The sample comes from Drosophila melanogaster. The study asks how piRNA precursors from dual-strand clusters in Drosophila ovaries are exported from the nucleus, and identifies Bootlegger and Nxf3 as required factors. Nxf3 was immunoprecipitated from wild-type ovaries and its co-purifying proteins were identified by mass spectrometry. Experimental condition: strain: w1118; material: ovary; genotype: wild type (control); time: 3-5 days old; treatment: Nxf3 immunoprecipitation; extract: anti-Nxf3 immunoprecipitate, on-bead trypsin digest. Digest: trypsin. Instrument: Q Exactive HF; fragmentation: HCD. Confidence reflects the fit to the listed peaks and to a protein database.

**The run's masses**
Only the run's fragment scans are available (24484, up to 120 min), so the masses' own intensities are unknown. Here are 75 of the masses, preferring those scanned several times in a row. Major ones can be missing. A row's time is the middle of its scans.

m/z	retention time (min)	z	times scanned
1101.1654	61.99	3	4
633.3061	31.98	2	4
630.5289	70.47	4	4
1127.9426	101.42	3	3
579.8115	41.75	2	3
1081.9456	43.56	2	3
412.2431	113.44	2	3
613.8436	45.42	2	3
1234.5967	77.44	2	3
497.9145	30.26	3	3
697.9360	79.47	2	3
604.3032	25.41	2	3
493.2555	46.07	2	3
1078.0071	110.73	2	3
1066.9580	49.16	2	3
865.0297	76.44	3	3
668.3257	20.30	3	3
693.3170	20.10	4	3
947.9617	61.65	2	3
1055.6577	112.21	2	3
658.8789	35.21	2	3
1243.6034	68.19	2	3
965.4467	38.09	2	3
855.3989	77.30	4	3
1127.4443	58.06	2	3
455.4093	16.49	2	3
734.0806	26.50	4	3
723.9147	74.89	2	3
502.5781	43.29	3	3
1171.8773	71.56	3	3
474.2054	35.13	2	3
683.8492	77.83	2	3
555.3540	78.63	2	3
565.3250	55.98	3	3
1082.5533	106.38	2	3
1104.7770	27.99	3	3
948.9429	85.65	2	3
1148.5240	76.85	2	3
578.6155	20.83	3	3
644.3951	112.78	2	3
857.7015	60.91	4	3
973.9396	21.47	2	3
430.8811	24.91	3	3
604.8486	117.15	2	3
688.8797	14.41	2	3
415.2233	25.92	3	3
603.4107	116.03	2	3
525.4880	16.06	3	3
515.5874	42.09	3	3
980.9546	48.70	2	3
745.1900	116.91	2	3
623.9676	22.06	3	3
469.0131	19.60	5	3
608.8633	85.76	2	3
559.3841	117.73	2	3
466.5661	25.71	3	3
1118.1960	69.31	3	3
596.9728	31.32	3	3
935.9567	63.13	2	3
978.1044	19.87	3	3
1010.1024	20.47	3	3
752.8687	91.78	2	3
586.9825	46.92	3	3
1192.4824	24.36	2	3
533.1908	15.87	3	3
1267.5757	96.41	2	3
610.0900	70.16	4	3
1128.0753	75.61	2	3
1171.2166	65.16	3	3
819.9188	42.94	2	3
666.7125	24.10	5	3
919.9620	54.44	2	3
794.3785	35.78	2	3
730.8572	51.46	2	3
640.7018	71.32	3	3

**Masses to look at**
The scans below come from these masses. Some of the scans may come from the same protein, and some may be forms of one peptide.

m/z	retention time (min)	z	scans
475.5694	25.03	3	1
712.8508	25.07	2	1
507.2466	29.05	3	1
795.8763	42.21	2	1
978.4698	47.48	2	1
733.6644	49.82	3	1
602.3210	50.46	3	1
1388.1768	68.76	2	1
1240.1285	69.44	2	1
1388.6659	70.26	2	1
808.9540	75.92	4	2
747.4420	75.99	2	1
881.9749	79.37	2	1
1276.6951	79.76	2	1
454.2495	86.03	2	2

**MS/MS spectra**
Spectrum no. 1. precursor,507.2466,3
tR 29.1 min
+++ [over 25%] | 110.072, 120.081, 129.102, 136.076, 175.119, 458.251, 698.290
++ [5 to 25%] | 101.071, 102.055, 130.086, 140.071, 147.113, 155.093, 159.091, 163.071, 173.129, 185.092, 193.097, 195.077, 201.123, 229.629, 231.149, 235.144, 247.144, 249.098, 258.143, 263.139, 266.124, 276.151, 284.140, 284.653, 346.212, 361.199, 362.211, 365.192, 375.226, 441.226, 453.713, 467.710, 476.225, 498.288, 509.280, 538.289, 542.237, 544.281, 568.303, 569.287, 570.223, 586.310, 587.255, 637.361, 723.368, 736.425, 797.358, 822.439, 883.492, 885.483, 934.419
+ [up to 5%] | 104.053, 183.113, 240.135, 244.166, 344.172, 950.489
Fragment matches:
m/z 101.071: imm Q
m/z 110.072: imm H
m/z 136.076: imm Y
m/z 159.091: imm W
m/z 175.119: y1
m/z 185.092: a2
m/z 195.077: b2-18
m/z 229.629: y3^2
m/z 266.124: HQ internal
m/z 284.140: PW internal
m/z 344.172: y2-17
m/z 361.199: y2
m/z 365.192: HQV internal
m/z 441.226: y3-17
m/z 458.251: y3
m/z 467.710: b8^2
m/z 544.281: y8^2
m/z 568.303: y4-18
m/z 569.287: y4-17
m/z 586.310: y4
m/z 698.290: b6
m/z 723.368: y5
m/z 797.358: b7
m/z 822.439: y6
m/z 934.419: b8
m/z 950.489: y7
Putative peptide: [Gln->pyro-Glu]-QTGYHQVHQPWR
Posterior probability: 0.99

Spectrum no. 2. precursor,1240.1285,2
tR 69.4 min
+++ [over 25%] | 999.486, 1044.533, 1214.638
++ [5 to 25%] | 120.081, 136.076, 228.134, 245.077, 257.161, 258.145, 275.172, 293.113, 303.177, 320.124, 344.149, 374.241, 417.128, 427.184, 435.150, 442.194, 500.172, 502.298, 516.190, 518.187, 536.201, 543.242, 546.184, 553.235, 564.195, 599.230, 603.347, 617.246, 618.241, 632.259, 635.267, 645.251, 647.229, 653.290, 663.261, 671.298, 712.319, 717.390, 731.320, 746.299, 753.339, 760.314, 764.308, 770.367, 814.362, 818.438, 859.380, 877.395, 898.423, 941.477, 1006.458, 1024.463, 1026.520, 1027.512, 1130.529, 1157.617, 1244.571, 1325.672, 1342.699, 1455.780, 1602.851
Fragment matches:
m/z 120.081: imm F
m/z 228.134: QV internal
m/z 245.077: DE internal
m/z 257.161: y2-18
m/z 258.145: y2-17
m/z 275.172: y2
m/z 320.124: b3
m/z 344.149: DEV internal
m/z 374.241: y3
m/z 417.128: GDDE internal
m/z 435.150: b4
m/z 442.194: PETN internal
m/z 502.298: y4
m/z 536.201: a5
m/z 543.242: PETNT internal
m/z 546.184: b5-18
m/z 564.195: b5
m/z 603.347: y5
m/z 635.267: a6
m/z 645.251: b6-18
m/z 663.261: b6
m/z 671.298: PETNTQ internal
m/z 717.390: y6
m/z 746.299: b7-18
m/z 764.308: b7
m/z 818.438: y7
m/z 859.380: b8-18
m/z 877.395: b8
m/z 1006.458: b9-18
m/z 1024.463: b9
m/z 1026.520: y9-18
m/z 1027.512: y9-17
m/z 1044.533: y9
m/z 1157.617: y10
m/z 1214.638: y11
m/z 1325.672: y12-17
m/z 1342.699: y12
m/z 1455.780: y13
m/z 1602.851: y14
Putative peptide: FGDDEVTIFIQGLPETNTQVQK
Posterior probability: 0.99

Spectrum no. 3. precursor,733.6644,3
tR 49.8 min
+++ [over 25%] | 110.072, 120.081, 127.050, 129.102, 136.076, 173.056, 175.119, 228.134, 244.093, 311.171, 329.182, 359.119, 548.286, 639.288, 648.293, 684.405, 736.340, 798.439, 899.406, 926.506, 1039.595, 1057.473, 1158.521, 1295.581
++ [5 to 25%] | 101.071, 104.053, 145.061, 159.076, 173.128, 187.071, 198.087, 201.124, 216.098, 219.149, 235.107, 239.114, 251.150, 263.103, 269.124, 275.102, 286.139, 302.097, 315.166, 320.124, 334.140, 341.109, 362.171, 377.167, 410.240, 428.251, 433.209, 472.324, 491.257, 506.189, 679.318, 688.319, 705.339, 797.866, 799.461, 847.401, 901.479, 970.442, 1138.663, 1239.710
Fragment matches:
m/z 101.071: imm Q
m/z 104.053: imm M
m/z 110.072: imm H
m/z 120.081: imm F
m/z 136.076: imm Y
m/z 145.061: a2
m/z 159.076: SA internal
m/z 173.056: b2
m/z 175.119: y1
m/z 187.071: DA internal
m/z 216.098: a3
m/z 235.107: AY internal
m/z 239.114: HT internal
m/z 244.093: b3
m/z 251.150: IH internal
m/z 263.103: DF internal
m/z 286.139: VDA internal
m/z 302.097: DAD internal
m/z 334.140: ADF internal
m/z 341.109: b4-18
m/z 359.119: b4
m/z 362.171: DFV internal
m/z 433.209: ADFV internal
m/z 491.257: y4
m/z 506.189: b5
m/z 639.288: y12-18^2
m/z 648.293: y12^2
m/z 679.318: y6
m/z 736.340: y7
m/z 797.866: y15^2
m/z 847.401: y16^2
m/z 899.406: y8
m/z 970.442: y9
m/z 1057.473: y10
m/z 1158.521: y11
m/z 1295.581: y12
Putative peptide: GDADFVDAIHTSAYGMGTSQR
Posterior probability: 0.99

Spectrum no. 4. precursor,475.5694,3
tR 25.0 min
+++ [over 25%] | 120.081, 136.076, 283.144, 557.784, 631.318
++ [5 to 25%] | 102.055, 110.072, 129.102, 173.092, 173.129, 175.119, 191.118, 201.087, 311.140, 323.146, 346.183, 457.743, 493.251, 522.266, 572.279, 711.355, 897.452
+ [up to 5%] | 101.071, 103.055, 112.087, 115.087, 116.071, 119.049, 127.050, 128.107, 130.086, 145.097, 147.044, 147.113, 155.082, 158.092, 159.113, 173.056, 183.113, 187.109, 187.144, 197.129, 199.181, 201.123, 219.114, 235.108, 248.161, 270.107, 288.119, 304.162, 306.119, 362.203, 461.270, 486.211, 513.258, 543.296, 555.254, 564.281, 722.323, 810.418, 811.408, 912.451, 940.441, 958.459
Fragment matches:
m/z 102.055: imm E
m/z 112.087: imm R-17
m/z 120.081: imm F
m/z 136.076: imm Y
m/z 155.082: PG internal
m/z 158.092: y1-17
m/z 159.113: SV-28 internal
m/z 173.092: AE-28 internal
m/z 175.119: y1
m/z 187.109: SV internal
m/z 191.118: FA-28 internal
m/z 201.087: AE internal
m/z 219.114: FA internal
m/z 270.107: AES-18 internal
m/z 283.144: a2
m/z 288.119: AES internal
m/z 304.162: y2
m/z 311.140: b2
m/z 457.743: y8^2
m/z 513.258: y9-18^2
m/z 522.266: y9^2
m/z 555.254: y5-17
m/z 557.784: y10^2
m/z 572.279: y5
m/z 631.318: y11^2
m/z 711.355: y6-17
m/z 810.418: y7-17
m/z 897.452: y8-17
Putative peptide: YFAESVRPGNER
Posterior probability: 0.99

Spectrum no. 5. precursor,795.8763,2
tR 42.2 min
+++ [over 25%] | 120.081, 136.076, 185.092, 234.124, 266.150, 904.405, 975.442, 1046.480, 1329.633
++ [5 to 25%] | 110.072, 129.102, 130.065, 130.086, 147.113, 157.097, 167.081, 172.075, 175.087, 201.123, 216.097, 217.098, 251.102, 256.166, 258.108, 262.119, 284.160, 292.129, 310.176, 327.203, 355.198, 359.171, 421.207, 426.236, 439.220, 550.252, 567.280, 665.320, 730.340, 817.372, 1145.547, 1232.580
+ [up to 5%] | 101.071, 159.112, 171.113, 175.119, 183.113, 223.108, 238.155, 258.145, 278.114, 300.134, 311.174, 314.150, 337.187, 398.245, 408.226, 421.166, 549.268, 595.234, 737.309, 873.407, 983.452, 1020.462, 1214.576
Fragment matches:
m/z 101.071: imm Q
m/z 120.081: imm F
m/z 129.102: y1-18
m/z 130.086: y1-17
m/z 136.076: imm Y
m/z 147.113: y1
m/z 157.097: PS-28 internal
m/z 167.081: PS-18 internal
m/z 171.113: VA internal
m/z 185.092: PS internal
m/z 223.108: SY-28 internal
m/z 234.124: a2
m/z 251.102: SY internal
m/z 258.108: QE internal
m/z 258.145: SVA internal
m/z 262.119: b2
m/z 266.150: PSV-18 internal
m/z 284.160: PSV internal
m/z 292.129: YQ internal
m/z 310.176: y2
m/z 355.198: PSVA internal
m/z 359.171: b3
m/z 421.207: y3-18
m/z 426.236: PSVAA internal
m/z 439.220: y3
m/z 549.268: y4-18
m/z 550.252: y4-17
m/z 567.280: y4
m/z 665.320: y12^2
m/z 730.340: y5
m/z 817.372: y6
m/z 904.405: y7
m/z 975.442: y8
m/z 1046.480: y9
m/z 1145.547: y10
m/z 1214.576: y11-18
m/z 1232.580: y11
m/z 1329.633: y12
Putative peptide: NFPSVAASSYQEYK
Posterior probability: 0.99

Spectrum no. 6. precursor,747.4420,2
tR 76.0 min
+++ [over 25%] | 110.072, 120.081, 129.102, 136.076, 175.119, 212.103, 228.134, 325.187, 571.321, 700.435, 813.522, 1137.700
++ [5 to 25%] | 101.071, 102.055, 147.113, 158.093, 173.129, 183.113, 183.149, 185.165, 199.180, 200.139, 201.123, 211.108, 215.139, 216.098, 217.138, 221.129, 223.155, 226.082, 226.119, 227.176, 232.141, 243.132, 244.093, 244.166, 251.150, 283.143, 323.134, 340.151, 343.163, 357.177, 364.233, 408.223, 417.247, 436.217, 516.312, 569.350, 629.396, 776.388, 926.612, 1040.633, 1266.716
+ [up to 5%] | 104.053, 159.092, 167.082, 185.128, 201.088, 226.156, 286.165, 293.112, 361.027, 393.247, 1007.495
Fragment matches:
m/z 102.055: imm E
m/z 158.093: y1-17
m/z 175.119: y1
m/z 185.128: IA internal
m/z 199.180: LI-28 internal
m/z 200.139: a2
m/z 211.108: b2-17
m/z 212.103: PN internal
m/z 215.139: LE-28 internal
m/z 216.098: NE-28 internal
m/z 226.082: NE-18 internal
m/z 227.176: LI internal
m/z 228.134: b2
m/z 243.132: LE internal
m/z 244.093: NE internal
m/z 325.187: PNL internal
m/z 340.151: b3-17
m/z 357.177: b3
m/z 417.247: y3
m/z 436.217: b4-18
m/z 516.312: y4
m/z 569.350: y10^2
m/z 629.396: y5
m/z 700.435: y6
m/z 813.522: y7
m/z 926.612: y8
m/z 1040.633: y9
m/z 1137.700: y10
Putative peptide: LNEPNLIALVLER
Posterior probability: 0.99

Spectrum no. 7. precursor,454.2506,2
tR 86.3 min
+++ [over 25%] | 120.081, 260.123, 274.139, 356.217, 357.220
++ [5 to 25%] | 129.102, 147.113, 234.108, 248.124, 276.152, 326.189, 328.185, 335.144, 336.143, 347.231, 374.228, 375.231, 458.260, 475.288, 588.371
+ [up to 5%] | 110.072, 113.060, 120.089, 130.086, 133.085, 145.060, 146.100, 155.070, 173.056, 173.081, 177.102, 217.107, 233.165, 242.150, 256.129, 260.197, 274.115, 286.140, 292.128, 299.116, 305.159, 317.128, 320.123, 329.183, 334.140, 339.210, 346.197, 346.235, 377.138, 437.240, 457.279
Fragment matches: nothing assigned
Putative peptide: unknown

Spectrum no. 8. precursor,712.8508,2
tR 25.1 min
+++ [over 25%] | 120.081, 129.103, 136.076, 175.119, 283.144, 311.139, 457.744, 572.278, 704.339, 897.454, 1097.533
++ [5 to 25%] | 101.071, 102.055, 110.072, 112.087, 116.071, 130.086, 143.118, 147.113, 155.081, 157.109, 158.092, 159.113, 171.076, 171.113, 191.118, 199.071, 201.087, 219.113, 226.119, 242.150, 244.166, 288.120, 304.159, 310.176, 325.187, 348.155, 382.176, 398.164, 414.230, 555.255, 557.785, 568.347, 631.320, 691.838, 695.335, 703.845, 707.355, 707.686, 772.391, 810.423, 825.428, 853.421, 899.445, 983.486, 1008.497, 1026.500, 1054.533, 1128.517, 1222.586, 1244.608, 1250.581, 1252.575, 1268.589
The same neutral mass as scan 4, at another charge and at about the same time. The peaks in common include scan 4's b2, y1, y2, y5, y8^2, y10^2 and y11^2.
Fragment matches:
m/z 102.055: imm E
m/z 112.087: imm R-17
m/z 120.081: imm F
m/z 136.076: imm Y
m/z 155.081: PG internal
m/z 157.109: y1-18
m/z 158.092: y1-17
m/z 175.119: y1
m/z 191.118: FA-28 internal
m/z 201.087: AE internal
m/z 219.113: FA internal
m/z 283.144: a2
m/z 288.120: AES internal
m/z 304.159: y2
m/z 311.139: b2
m/z 348.155: FAE internal
m/z 382.176: b3
m/z 398.164: PGNE internal
m/z 414.230: y7^2
m/z 457.744: y8^2
m/z 555.255: y5-17
m/z 557.785: y10^2
m/z 572.278: y5
m/z 631.320: y11^2
m/z 703.845: p-18^2
m/z 704.339: p-17^2
m/z 810.423: y7-17
m/z 825.428: a7
m/z 853.421: b7
m/z 897.454: y8-17
m/z 1026.500: y9-17
m/z 1097.533: y10-17
m/z 1222.586: a11
m/z 1244.608: y11-17
m/z 1250.581: b11
Putative peptide: YFAESVRPGNER
Posterior probability: 0.99

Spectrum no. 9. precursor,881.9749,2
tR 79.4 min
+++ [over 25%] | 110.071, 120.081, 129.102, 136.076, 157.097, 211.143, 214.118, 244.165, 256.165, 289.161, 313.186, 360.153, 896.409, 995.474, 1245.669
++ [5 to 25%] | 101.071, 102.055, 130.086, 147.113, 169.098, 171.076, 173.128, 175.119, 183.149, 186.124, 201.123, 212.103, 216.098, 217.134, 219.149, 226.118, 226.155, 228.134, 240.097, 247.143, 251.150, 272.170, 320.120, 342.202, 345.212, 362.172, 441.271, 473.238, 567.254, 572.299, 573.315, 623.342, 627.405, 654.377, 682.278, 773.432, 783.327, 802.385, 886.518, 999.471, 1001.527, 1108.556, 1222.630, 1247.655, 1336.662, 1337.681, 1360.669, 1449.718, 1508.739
Fragment matches:
m/z 102.055: imm E
m/z 120.081: imm F
m/z 129.102: a2
m/z 130.086: y1-17
m/z 147.113: y1
m/z 157.097: b2
m/z 226.155: y2-18
m/z 244.165: y2
m/z 256.165: b3
m/z 342.202: LEV internal
m/z 345.212: y3
m/z 360.153: FDP internal
m/z 362.172: VFD internal
m/z 473.238: PFDL internal
m/z 623.342: y11^2
m/z 773.432: y7
m/z 886.518: y8
m/z 1245.669: y11
Putative peptide: GVVFDPFDLSLEVTPK
Posterior probability: 0.90

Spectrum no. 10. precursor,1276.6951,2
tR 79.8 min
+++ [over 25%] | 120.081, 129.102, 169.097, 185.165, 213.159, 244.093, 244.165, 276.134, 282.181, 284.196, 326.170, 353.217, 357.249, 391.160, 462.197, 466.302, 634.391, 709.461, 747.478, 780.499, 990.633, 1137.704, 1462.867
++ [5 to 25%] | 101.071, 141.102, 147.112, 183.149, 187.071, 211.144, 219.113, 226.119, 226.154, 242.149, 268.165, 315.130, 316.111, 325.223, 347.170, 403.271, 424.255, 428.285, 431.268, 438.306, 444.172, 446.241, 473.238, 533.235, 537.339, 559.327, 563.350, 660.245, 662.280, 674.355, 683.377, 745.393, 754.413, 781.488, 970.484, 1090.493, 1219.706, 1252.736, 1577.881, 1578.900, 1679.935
Fragment matches:
m/z 101.071: imm Q
m/z 120.081: imm F
m/z 129.102: y1-18
m/z 141.102: AP-28 internal
m/z 147.112: y1
m/z 169.097: AP internal
m/z 183.149: PI-28 internal
m/z 185.165: a2
m/z 187.071: DA internal
m/z 211.144: PI internal
m/z 213.159: b2
m/z 219.113: AF internal
m/z 226.154: y2-18
m/z 244.093: QD internal
m/z 244.165: y2
m/z 276.134: FQ internal
m/z 282.181: PIA internal
m/z 284.196: b3
m/z 315.130: QDA internal
m/z 326.170: DPI internal
m/z 347.170: AFQ internal
m/z 353.217: IAPA internal
m/z 357.249: y3
m/z 391.160: FQD internal
m/z 403.271: a4
m/z 428.285: y4
m/z 431.268: b4
m/z 444.172: QDAE internal
m/z 446.241: VAFQ internal
m/z 462.197: AFQD internal
m/z 466.302: PALAI internal
m/z 473.238: PIDF internal
m/z 559.327: b5
m/z 563.350: PIAPAL internal
m/z 674.355: b6
m/z 683.377: PIDFPI internal
m/z 709.461: y7
m/z 745.393: b7
m/z 780.499: y8
m/z 990.633: y10
m/z 1090.493: b10
m/z 1137.704: y11
m/z 1252.736: y12
m/z 1462.867: y14
m/z 1577.881: y15
Putative peptide: IVAFQDAETDPIDFPIAPALAIPK
Posterior probability: 0.99

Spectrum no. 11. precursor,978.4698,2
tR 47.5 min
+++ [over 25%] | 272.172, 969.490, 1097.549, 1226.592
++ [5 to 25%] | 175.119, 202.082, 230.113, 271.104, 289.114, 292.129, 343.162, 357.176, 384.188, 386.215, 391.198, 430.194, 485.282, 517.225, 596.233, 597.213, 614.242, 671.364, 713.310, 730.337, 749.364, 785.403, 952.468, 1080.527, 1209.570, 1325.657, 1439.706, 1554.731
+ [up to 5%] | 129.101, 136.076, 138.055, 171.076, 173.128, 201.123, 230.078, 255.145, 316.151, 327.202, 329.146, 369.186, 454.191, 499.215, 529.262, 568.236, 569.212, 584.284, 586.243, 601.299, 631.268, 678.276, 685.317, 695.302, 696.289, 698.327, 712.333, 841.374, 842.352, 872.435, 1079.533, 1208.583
Fragment matches:
m/z 173.128: SL-28 internal
m/z 175.119: y1
m/z 201.123: SL internal
m/z 202.082: b2
m/z 230.078: DN internal
m/z 255.145: y2-17
m/z 271.104: b3-18
m/z 272.172: y2
m/z 289.114: b3
m/z 316.151: SLD internal
m/z 329.146: DNV internal
m/z 343.162: LDN internal
m/z 357.176: VEQ internal
m/z 369.186: y3-17
m/z 384.188: b4-18
m/z 386.215: y3
m/z 430.194: NSLD internal
m/z 485.282: y4
m/z 499.215: b5-18
m/z 517.225: b5
m/z 584.284: PSNWV internal
m/z 614.242: b6-17
m/z 631.268: b6
m/z 671.364: y5
m/z 698.327: PSNWVN internal
m/z 712.333: b7-18
m/z 713.310: b7-17
m/z 730.337: b7
m/z 785.403: y6
m/z 841.374: b8-18
m/z 842.352: b8-17
m/z 872.435: y7
m/z 952.468: y8-17
m/z 969.490: y8
m/z 1079.533: y9-18
m/z 1080.527: y9-17
m/z 1097.549: y9
m/z 1208.583: y10-18
m/z 1209.570: y10-17
m/z 1226.592: y10
m/z 1325.657: y11
m/z 1439.706: y12
m/z 1554.731: y13
Putative peptide: SNSLDNVEQPSNWVNPR
Posterior probability: 0.99

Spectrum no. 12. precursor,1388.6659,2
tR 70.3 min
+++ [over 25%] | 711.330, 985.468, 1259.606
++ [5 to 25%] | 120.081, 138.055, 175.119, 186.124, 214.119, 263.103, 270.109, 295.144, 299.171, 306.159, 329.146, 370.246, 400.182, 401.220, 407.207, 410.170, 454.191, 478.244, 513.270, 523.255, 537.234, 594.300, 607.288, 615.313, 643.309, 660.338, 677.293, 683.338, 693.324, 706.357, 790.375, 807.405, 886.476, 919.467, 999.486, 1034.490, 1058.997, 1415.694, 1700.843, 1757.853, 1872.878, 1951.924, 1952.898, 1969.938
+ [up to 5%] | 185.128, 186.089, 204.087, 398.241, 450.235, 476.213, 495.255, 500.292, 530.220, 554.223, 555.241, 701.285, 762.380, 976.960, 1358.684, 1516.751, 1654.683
Fragment matches:
m/z 120.081: imm F
m/z 175.119: y1
m/z 185.128: b2
m/z 186.089: AN internal
m/z 186.124: NV-28 internal
m/z 214.119: NV internal
m/z 263.103: DF internal
m/z 270.109: PN[Deamidated]G internal
m/z 295.144: FF internal
m/z 299.171: b3
m/z 306.159: y2
m/z 329.146: NVD internal
m/z 370.246: a4
m/z 398.241: b4
m/z 400.182: ANVD internal
m/z 407.207: y3
m/z 410.170: DFF internal
m/z 454.191: PN[Deamidated]GPS internal
m/z 476.213: NVDF internal
m/z 478.244: y4
m/z 495.255: b5-18
m/z 513.270: b5
m/z 555.241: PN[Deamidated]GPST internal
m/z 607.288: y5
m/z 643.309: b6-17
m/z 660.338: b6
m/z 706.357: y6
m/z 790.375: b7-17
m/z 807.405: b7
m/z 919.467: y8
m/z 976.960: y20-17^2
m/z 985.468: y20^2
m/z 1034.490: y9
m/z 1058.997: y21^2
m/z 1259.606: y12
m/z 1358.684: y13
m/z 1415.694: y14
m/z 1516.751: y15
m/z 1700.843: y17
m/z 1757.853: y18
m/z 1872.878: y19
m/z 1951.924: y20-18
m/z 1952.898: y20-17
m/z 1969.938: y20
Putative peptide: LANVDFFPN[Deamidated]GPSTGVPGADNVVEATMR
Posterior probability: 0.90

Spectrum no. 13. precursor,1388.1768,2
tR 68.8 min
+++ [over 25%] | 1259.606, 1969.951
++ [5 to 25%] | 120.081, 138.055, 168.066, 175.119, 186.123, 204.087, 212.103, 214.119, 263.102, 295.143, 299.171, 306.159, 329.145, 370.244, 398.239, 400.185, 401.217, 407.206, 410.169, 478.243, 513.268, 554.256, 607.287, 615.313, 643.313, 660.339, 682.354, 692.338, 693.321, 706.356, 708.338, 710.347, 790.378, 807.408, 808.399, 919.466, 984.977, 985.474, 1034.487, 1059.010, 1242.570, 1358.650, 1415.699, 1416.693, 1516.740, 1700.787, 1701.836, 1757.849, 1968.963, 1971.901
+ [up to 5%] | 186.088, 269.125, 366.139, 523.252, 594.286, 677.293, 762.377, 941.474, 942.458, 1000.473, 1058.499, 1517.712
Compared with scan 12, this peptide measures about 0.98 Da lighter. The peaks in common include scan 12's y3, y4, y5, y6, y8, y9, y14 and y18. Shifted by that mass, divided by the ion's charge: scan 12's y20 to 1968.963, y20^2 to 984.977, y21^2 to 1058.499.
Fragment matches:
m/z 120.081: imm F
m/z 175.119: y1
m/z 186.088: AN internal
m/z 186.123: NV-28 internal
m/z 212.103: PN internal
m/z 214.119: NV internal
m/z 263.102: DF internal
m/z 269.125: PNG internal
m/z 295.143: FF internal
m/z 299.171: b3
m/z 306.159: y2
m/z 329.145: NVD internal
m/z 370.244: a4
m/z 398.239: b4
m/z 400.185: ANVD internal
m/z 407.206: y3
m/z 410.169: DFF internal
m/z 478.243: y4
m/z 513.268: b5
m/z 554.256: PNGPST internal
m/z 607.287: y5
m/z 643.313: b6-17
m/z 660.339: b6
m/z 706.356: y6
m/z 790.378: b7-17
m/z 807.408: b7
m/z 919.466: y8
m/z 984.977: y20^2
m/z 985.474: y20^2 iso1
m/z 1034.487: y9
m/z 1058.499: y21^2
m/z 1242.570: b12-17
m/z 1259.606: b12
m/z 1415.699: y14
m/z 1416.693: y14 iso1
m/z 1516.740: b15
m/z 1757.849: y18
m/z 1968.963: y20
m/z 1969.951: y20 iso1
Putative peptide: LANVDFFPNGPSTGVPGADNVVEATMR
Posterior probability: 0.99

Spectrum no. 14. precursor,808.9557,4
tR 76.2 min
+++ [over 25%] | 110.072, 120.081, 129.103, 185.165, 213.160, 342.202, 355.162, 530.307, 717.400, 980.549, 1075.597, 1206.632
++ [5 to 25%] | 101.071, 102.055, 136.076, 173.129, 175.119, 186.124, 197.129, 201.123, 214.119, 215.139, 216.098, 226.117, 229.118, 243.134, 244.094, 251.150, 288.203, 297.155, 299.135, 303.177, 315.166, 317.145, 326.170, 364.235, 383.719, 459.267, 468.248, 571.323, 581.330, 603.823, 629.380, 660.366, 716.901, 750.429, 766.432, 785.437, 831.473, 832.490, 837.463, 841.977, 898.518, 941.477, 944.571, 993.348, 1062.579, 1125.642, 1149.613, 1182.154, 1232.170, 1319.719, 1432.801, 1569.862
Fragment matches:
m/z 101.071: imm Q
m/z 102.055: imm E
m/z 110.072: imm H
m/z 173.129: TV-28 internal
m/z 175.119: y1
m/z 185.165: a2
m/z 186.124: VN-28 internal
m/z 197.129: VP internal
m/z 201.123: TV internal
m/z 213.160: b2
m/z 214.119: VN internal
m/z 215.139: LT internal
m/z 216.098: TN internal
m/z 226.117: PQ internal
m/z 229.118: VE internal
m/z 243.134: EL internal
m/z 251.150: IH internal
m/z 297.155: GPAA internal
m/z 299.135: GSGP internal
m/z 303.177: y3
m/z 315.166: NTV internal
m/z 317.145: TNT internal
m/z 342.202: b3
m/z 355.162: PQE internal
m/z 364.235: IIH internal
m/z 383.719: y8^2
m/z 459.267: y5
m/z 468.248: PQEI internal
m/z 530.307: y6
m/z 581.330: PQEII internal
m/z 603.823: y14^2
m/z 629.380: y7
m/z 660.366: y15^2
m/z 716.901: y16^2
m/z 717.400: y22^3
m/z 750.429: y23^3
m/z 766.432: y8
m/z 785.437: y17^2
m/z 837.463: y9
m/z 841.977: y18^2
m/z 898.518: y19^2
m/z 1062.579: y12
m/z 1075.597: y22^2
m/z 1149.613: y13
m/z 1182.154: y24^2
m/z 1206.632: y14
m/z 1319.719: y15
m/z 1432.801: y16
m/z 1569.862: y17
Putative peptide: LVELTNTVNVPQEIIHLIGSGPAAHVAGVAGR
Posterior probability: 0.99

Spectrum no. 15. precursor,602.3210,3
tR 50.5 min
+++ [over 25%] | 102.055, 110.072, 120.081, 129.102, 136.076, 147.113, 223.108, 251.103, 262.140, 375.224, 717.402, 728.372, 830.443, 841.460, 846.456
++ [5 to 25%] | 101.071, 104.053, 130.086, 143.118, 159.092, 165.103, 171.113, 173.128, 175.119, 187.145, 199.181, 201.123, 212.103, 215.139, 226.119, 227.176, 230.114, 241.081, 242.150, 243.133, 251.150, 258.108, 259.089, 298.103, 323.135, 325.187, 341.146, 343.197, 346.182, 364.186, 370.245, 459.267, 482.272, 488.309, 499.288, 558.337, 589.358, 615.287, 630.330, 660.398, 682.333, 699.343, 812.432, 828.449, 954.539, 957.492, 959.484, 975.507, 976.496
Fragment matches:
m/z 101.071: imm Q
m/z 102.055: imm E
m/z 104.053: imm M
m/z 129.102: y1-18
m/z 130.086: y1-17
m/z 147.113: y1
m/z 212.103: GAT-18 internal
m/z 230.114: GAT internal
m/z 258.108: EGA internal
m/z 262.140: y2
m/z 343.197: GATL internal
m/z 370.245: b3
m/z 375.224: y3
m/z 488.309: y4
m/z 499.288: b4
m/z 589.358: y5
m/z 630.330: b5
m/z 660.398: y6
m/z 699.343: b6-18
m/z 812.432: b7-18
m/z 828.449: y8-18
m/z 830.443: b7
m/z 846.456: y8
m/z 957.492: y9-18
m/z 959.484: b8
m/z 975.507: y9
Putative peptide: KLQEMSLEEGATLLDK
Posterior probability: 0.99

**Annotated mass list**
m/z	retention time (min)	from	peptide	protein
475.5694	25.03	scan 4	YFAESVRPGNER	Yp2 (or a close relative)
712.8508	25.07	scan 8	YFAESVRPGNER	Yp2 (or a close relative)
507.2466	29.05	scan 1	[Gln->pyro-Glu]-QTGYHQVHQPWR	Yp2
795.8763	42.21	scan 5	NFPSVAASSYQEYK	Yp2
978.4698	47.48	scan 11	SNSLDNVEQPSNWVNPR	Yp2
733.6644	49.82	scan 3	GDADFVDAIHTSAYGMGTSQR	Yp2
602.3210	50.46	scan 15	KLQEMSLEEGATLLDK	Yp2
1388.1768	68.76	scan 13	LANVDFFPNGPSTGVPGADNVVEATMR	Yp2
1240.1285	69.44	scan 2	FGDDEVTIFIQGLPETNTQVQK	Yp2
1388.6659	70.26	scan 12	LANVDFFPN[Deamidated]GPSTGVPGADNVVEATMR	Yp2
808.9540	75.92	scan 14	LVELTNTVNVPQEIIHLIGSGPAAHVAGVAGR	Yp2
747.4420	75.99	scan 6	LNEPNLIALVLER	LD10780p (Q5U0X8)
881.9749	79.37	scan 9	GVVFDPFDLSLEVTPK	LD10780p (Q5U0X8)
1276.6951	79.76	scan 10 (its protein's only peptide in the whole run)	IVAFQDAETDPIDFPIAPALAIPK	Acat1 (rests on one peptide)
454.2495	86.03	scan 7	unassigned	-

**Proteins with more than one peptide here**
- Scans 1, 2, 3, 4, 5, 8, 11, 12, 13, 14 and 15: 9 peptides of Vitellogenin-2 (Yp2, P02844). These scans cover residues 31-47, 62-77, 128-149, 236-267, 302-349, 353-378 and 420-431 of its 442 residues. 1 of the peptides could also come from a close relative.
- Scans 6 and 9: 2 peptides of LD10780p (Dmel\CG12325, Q5U0X8). These scans cover residues 756-771 and 792-804 of its 949 residues.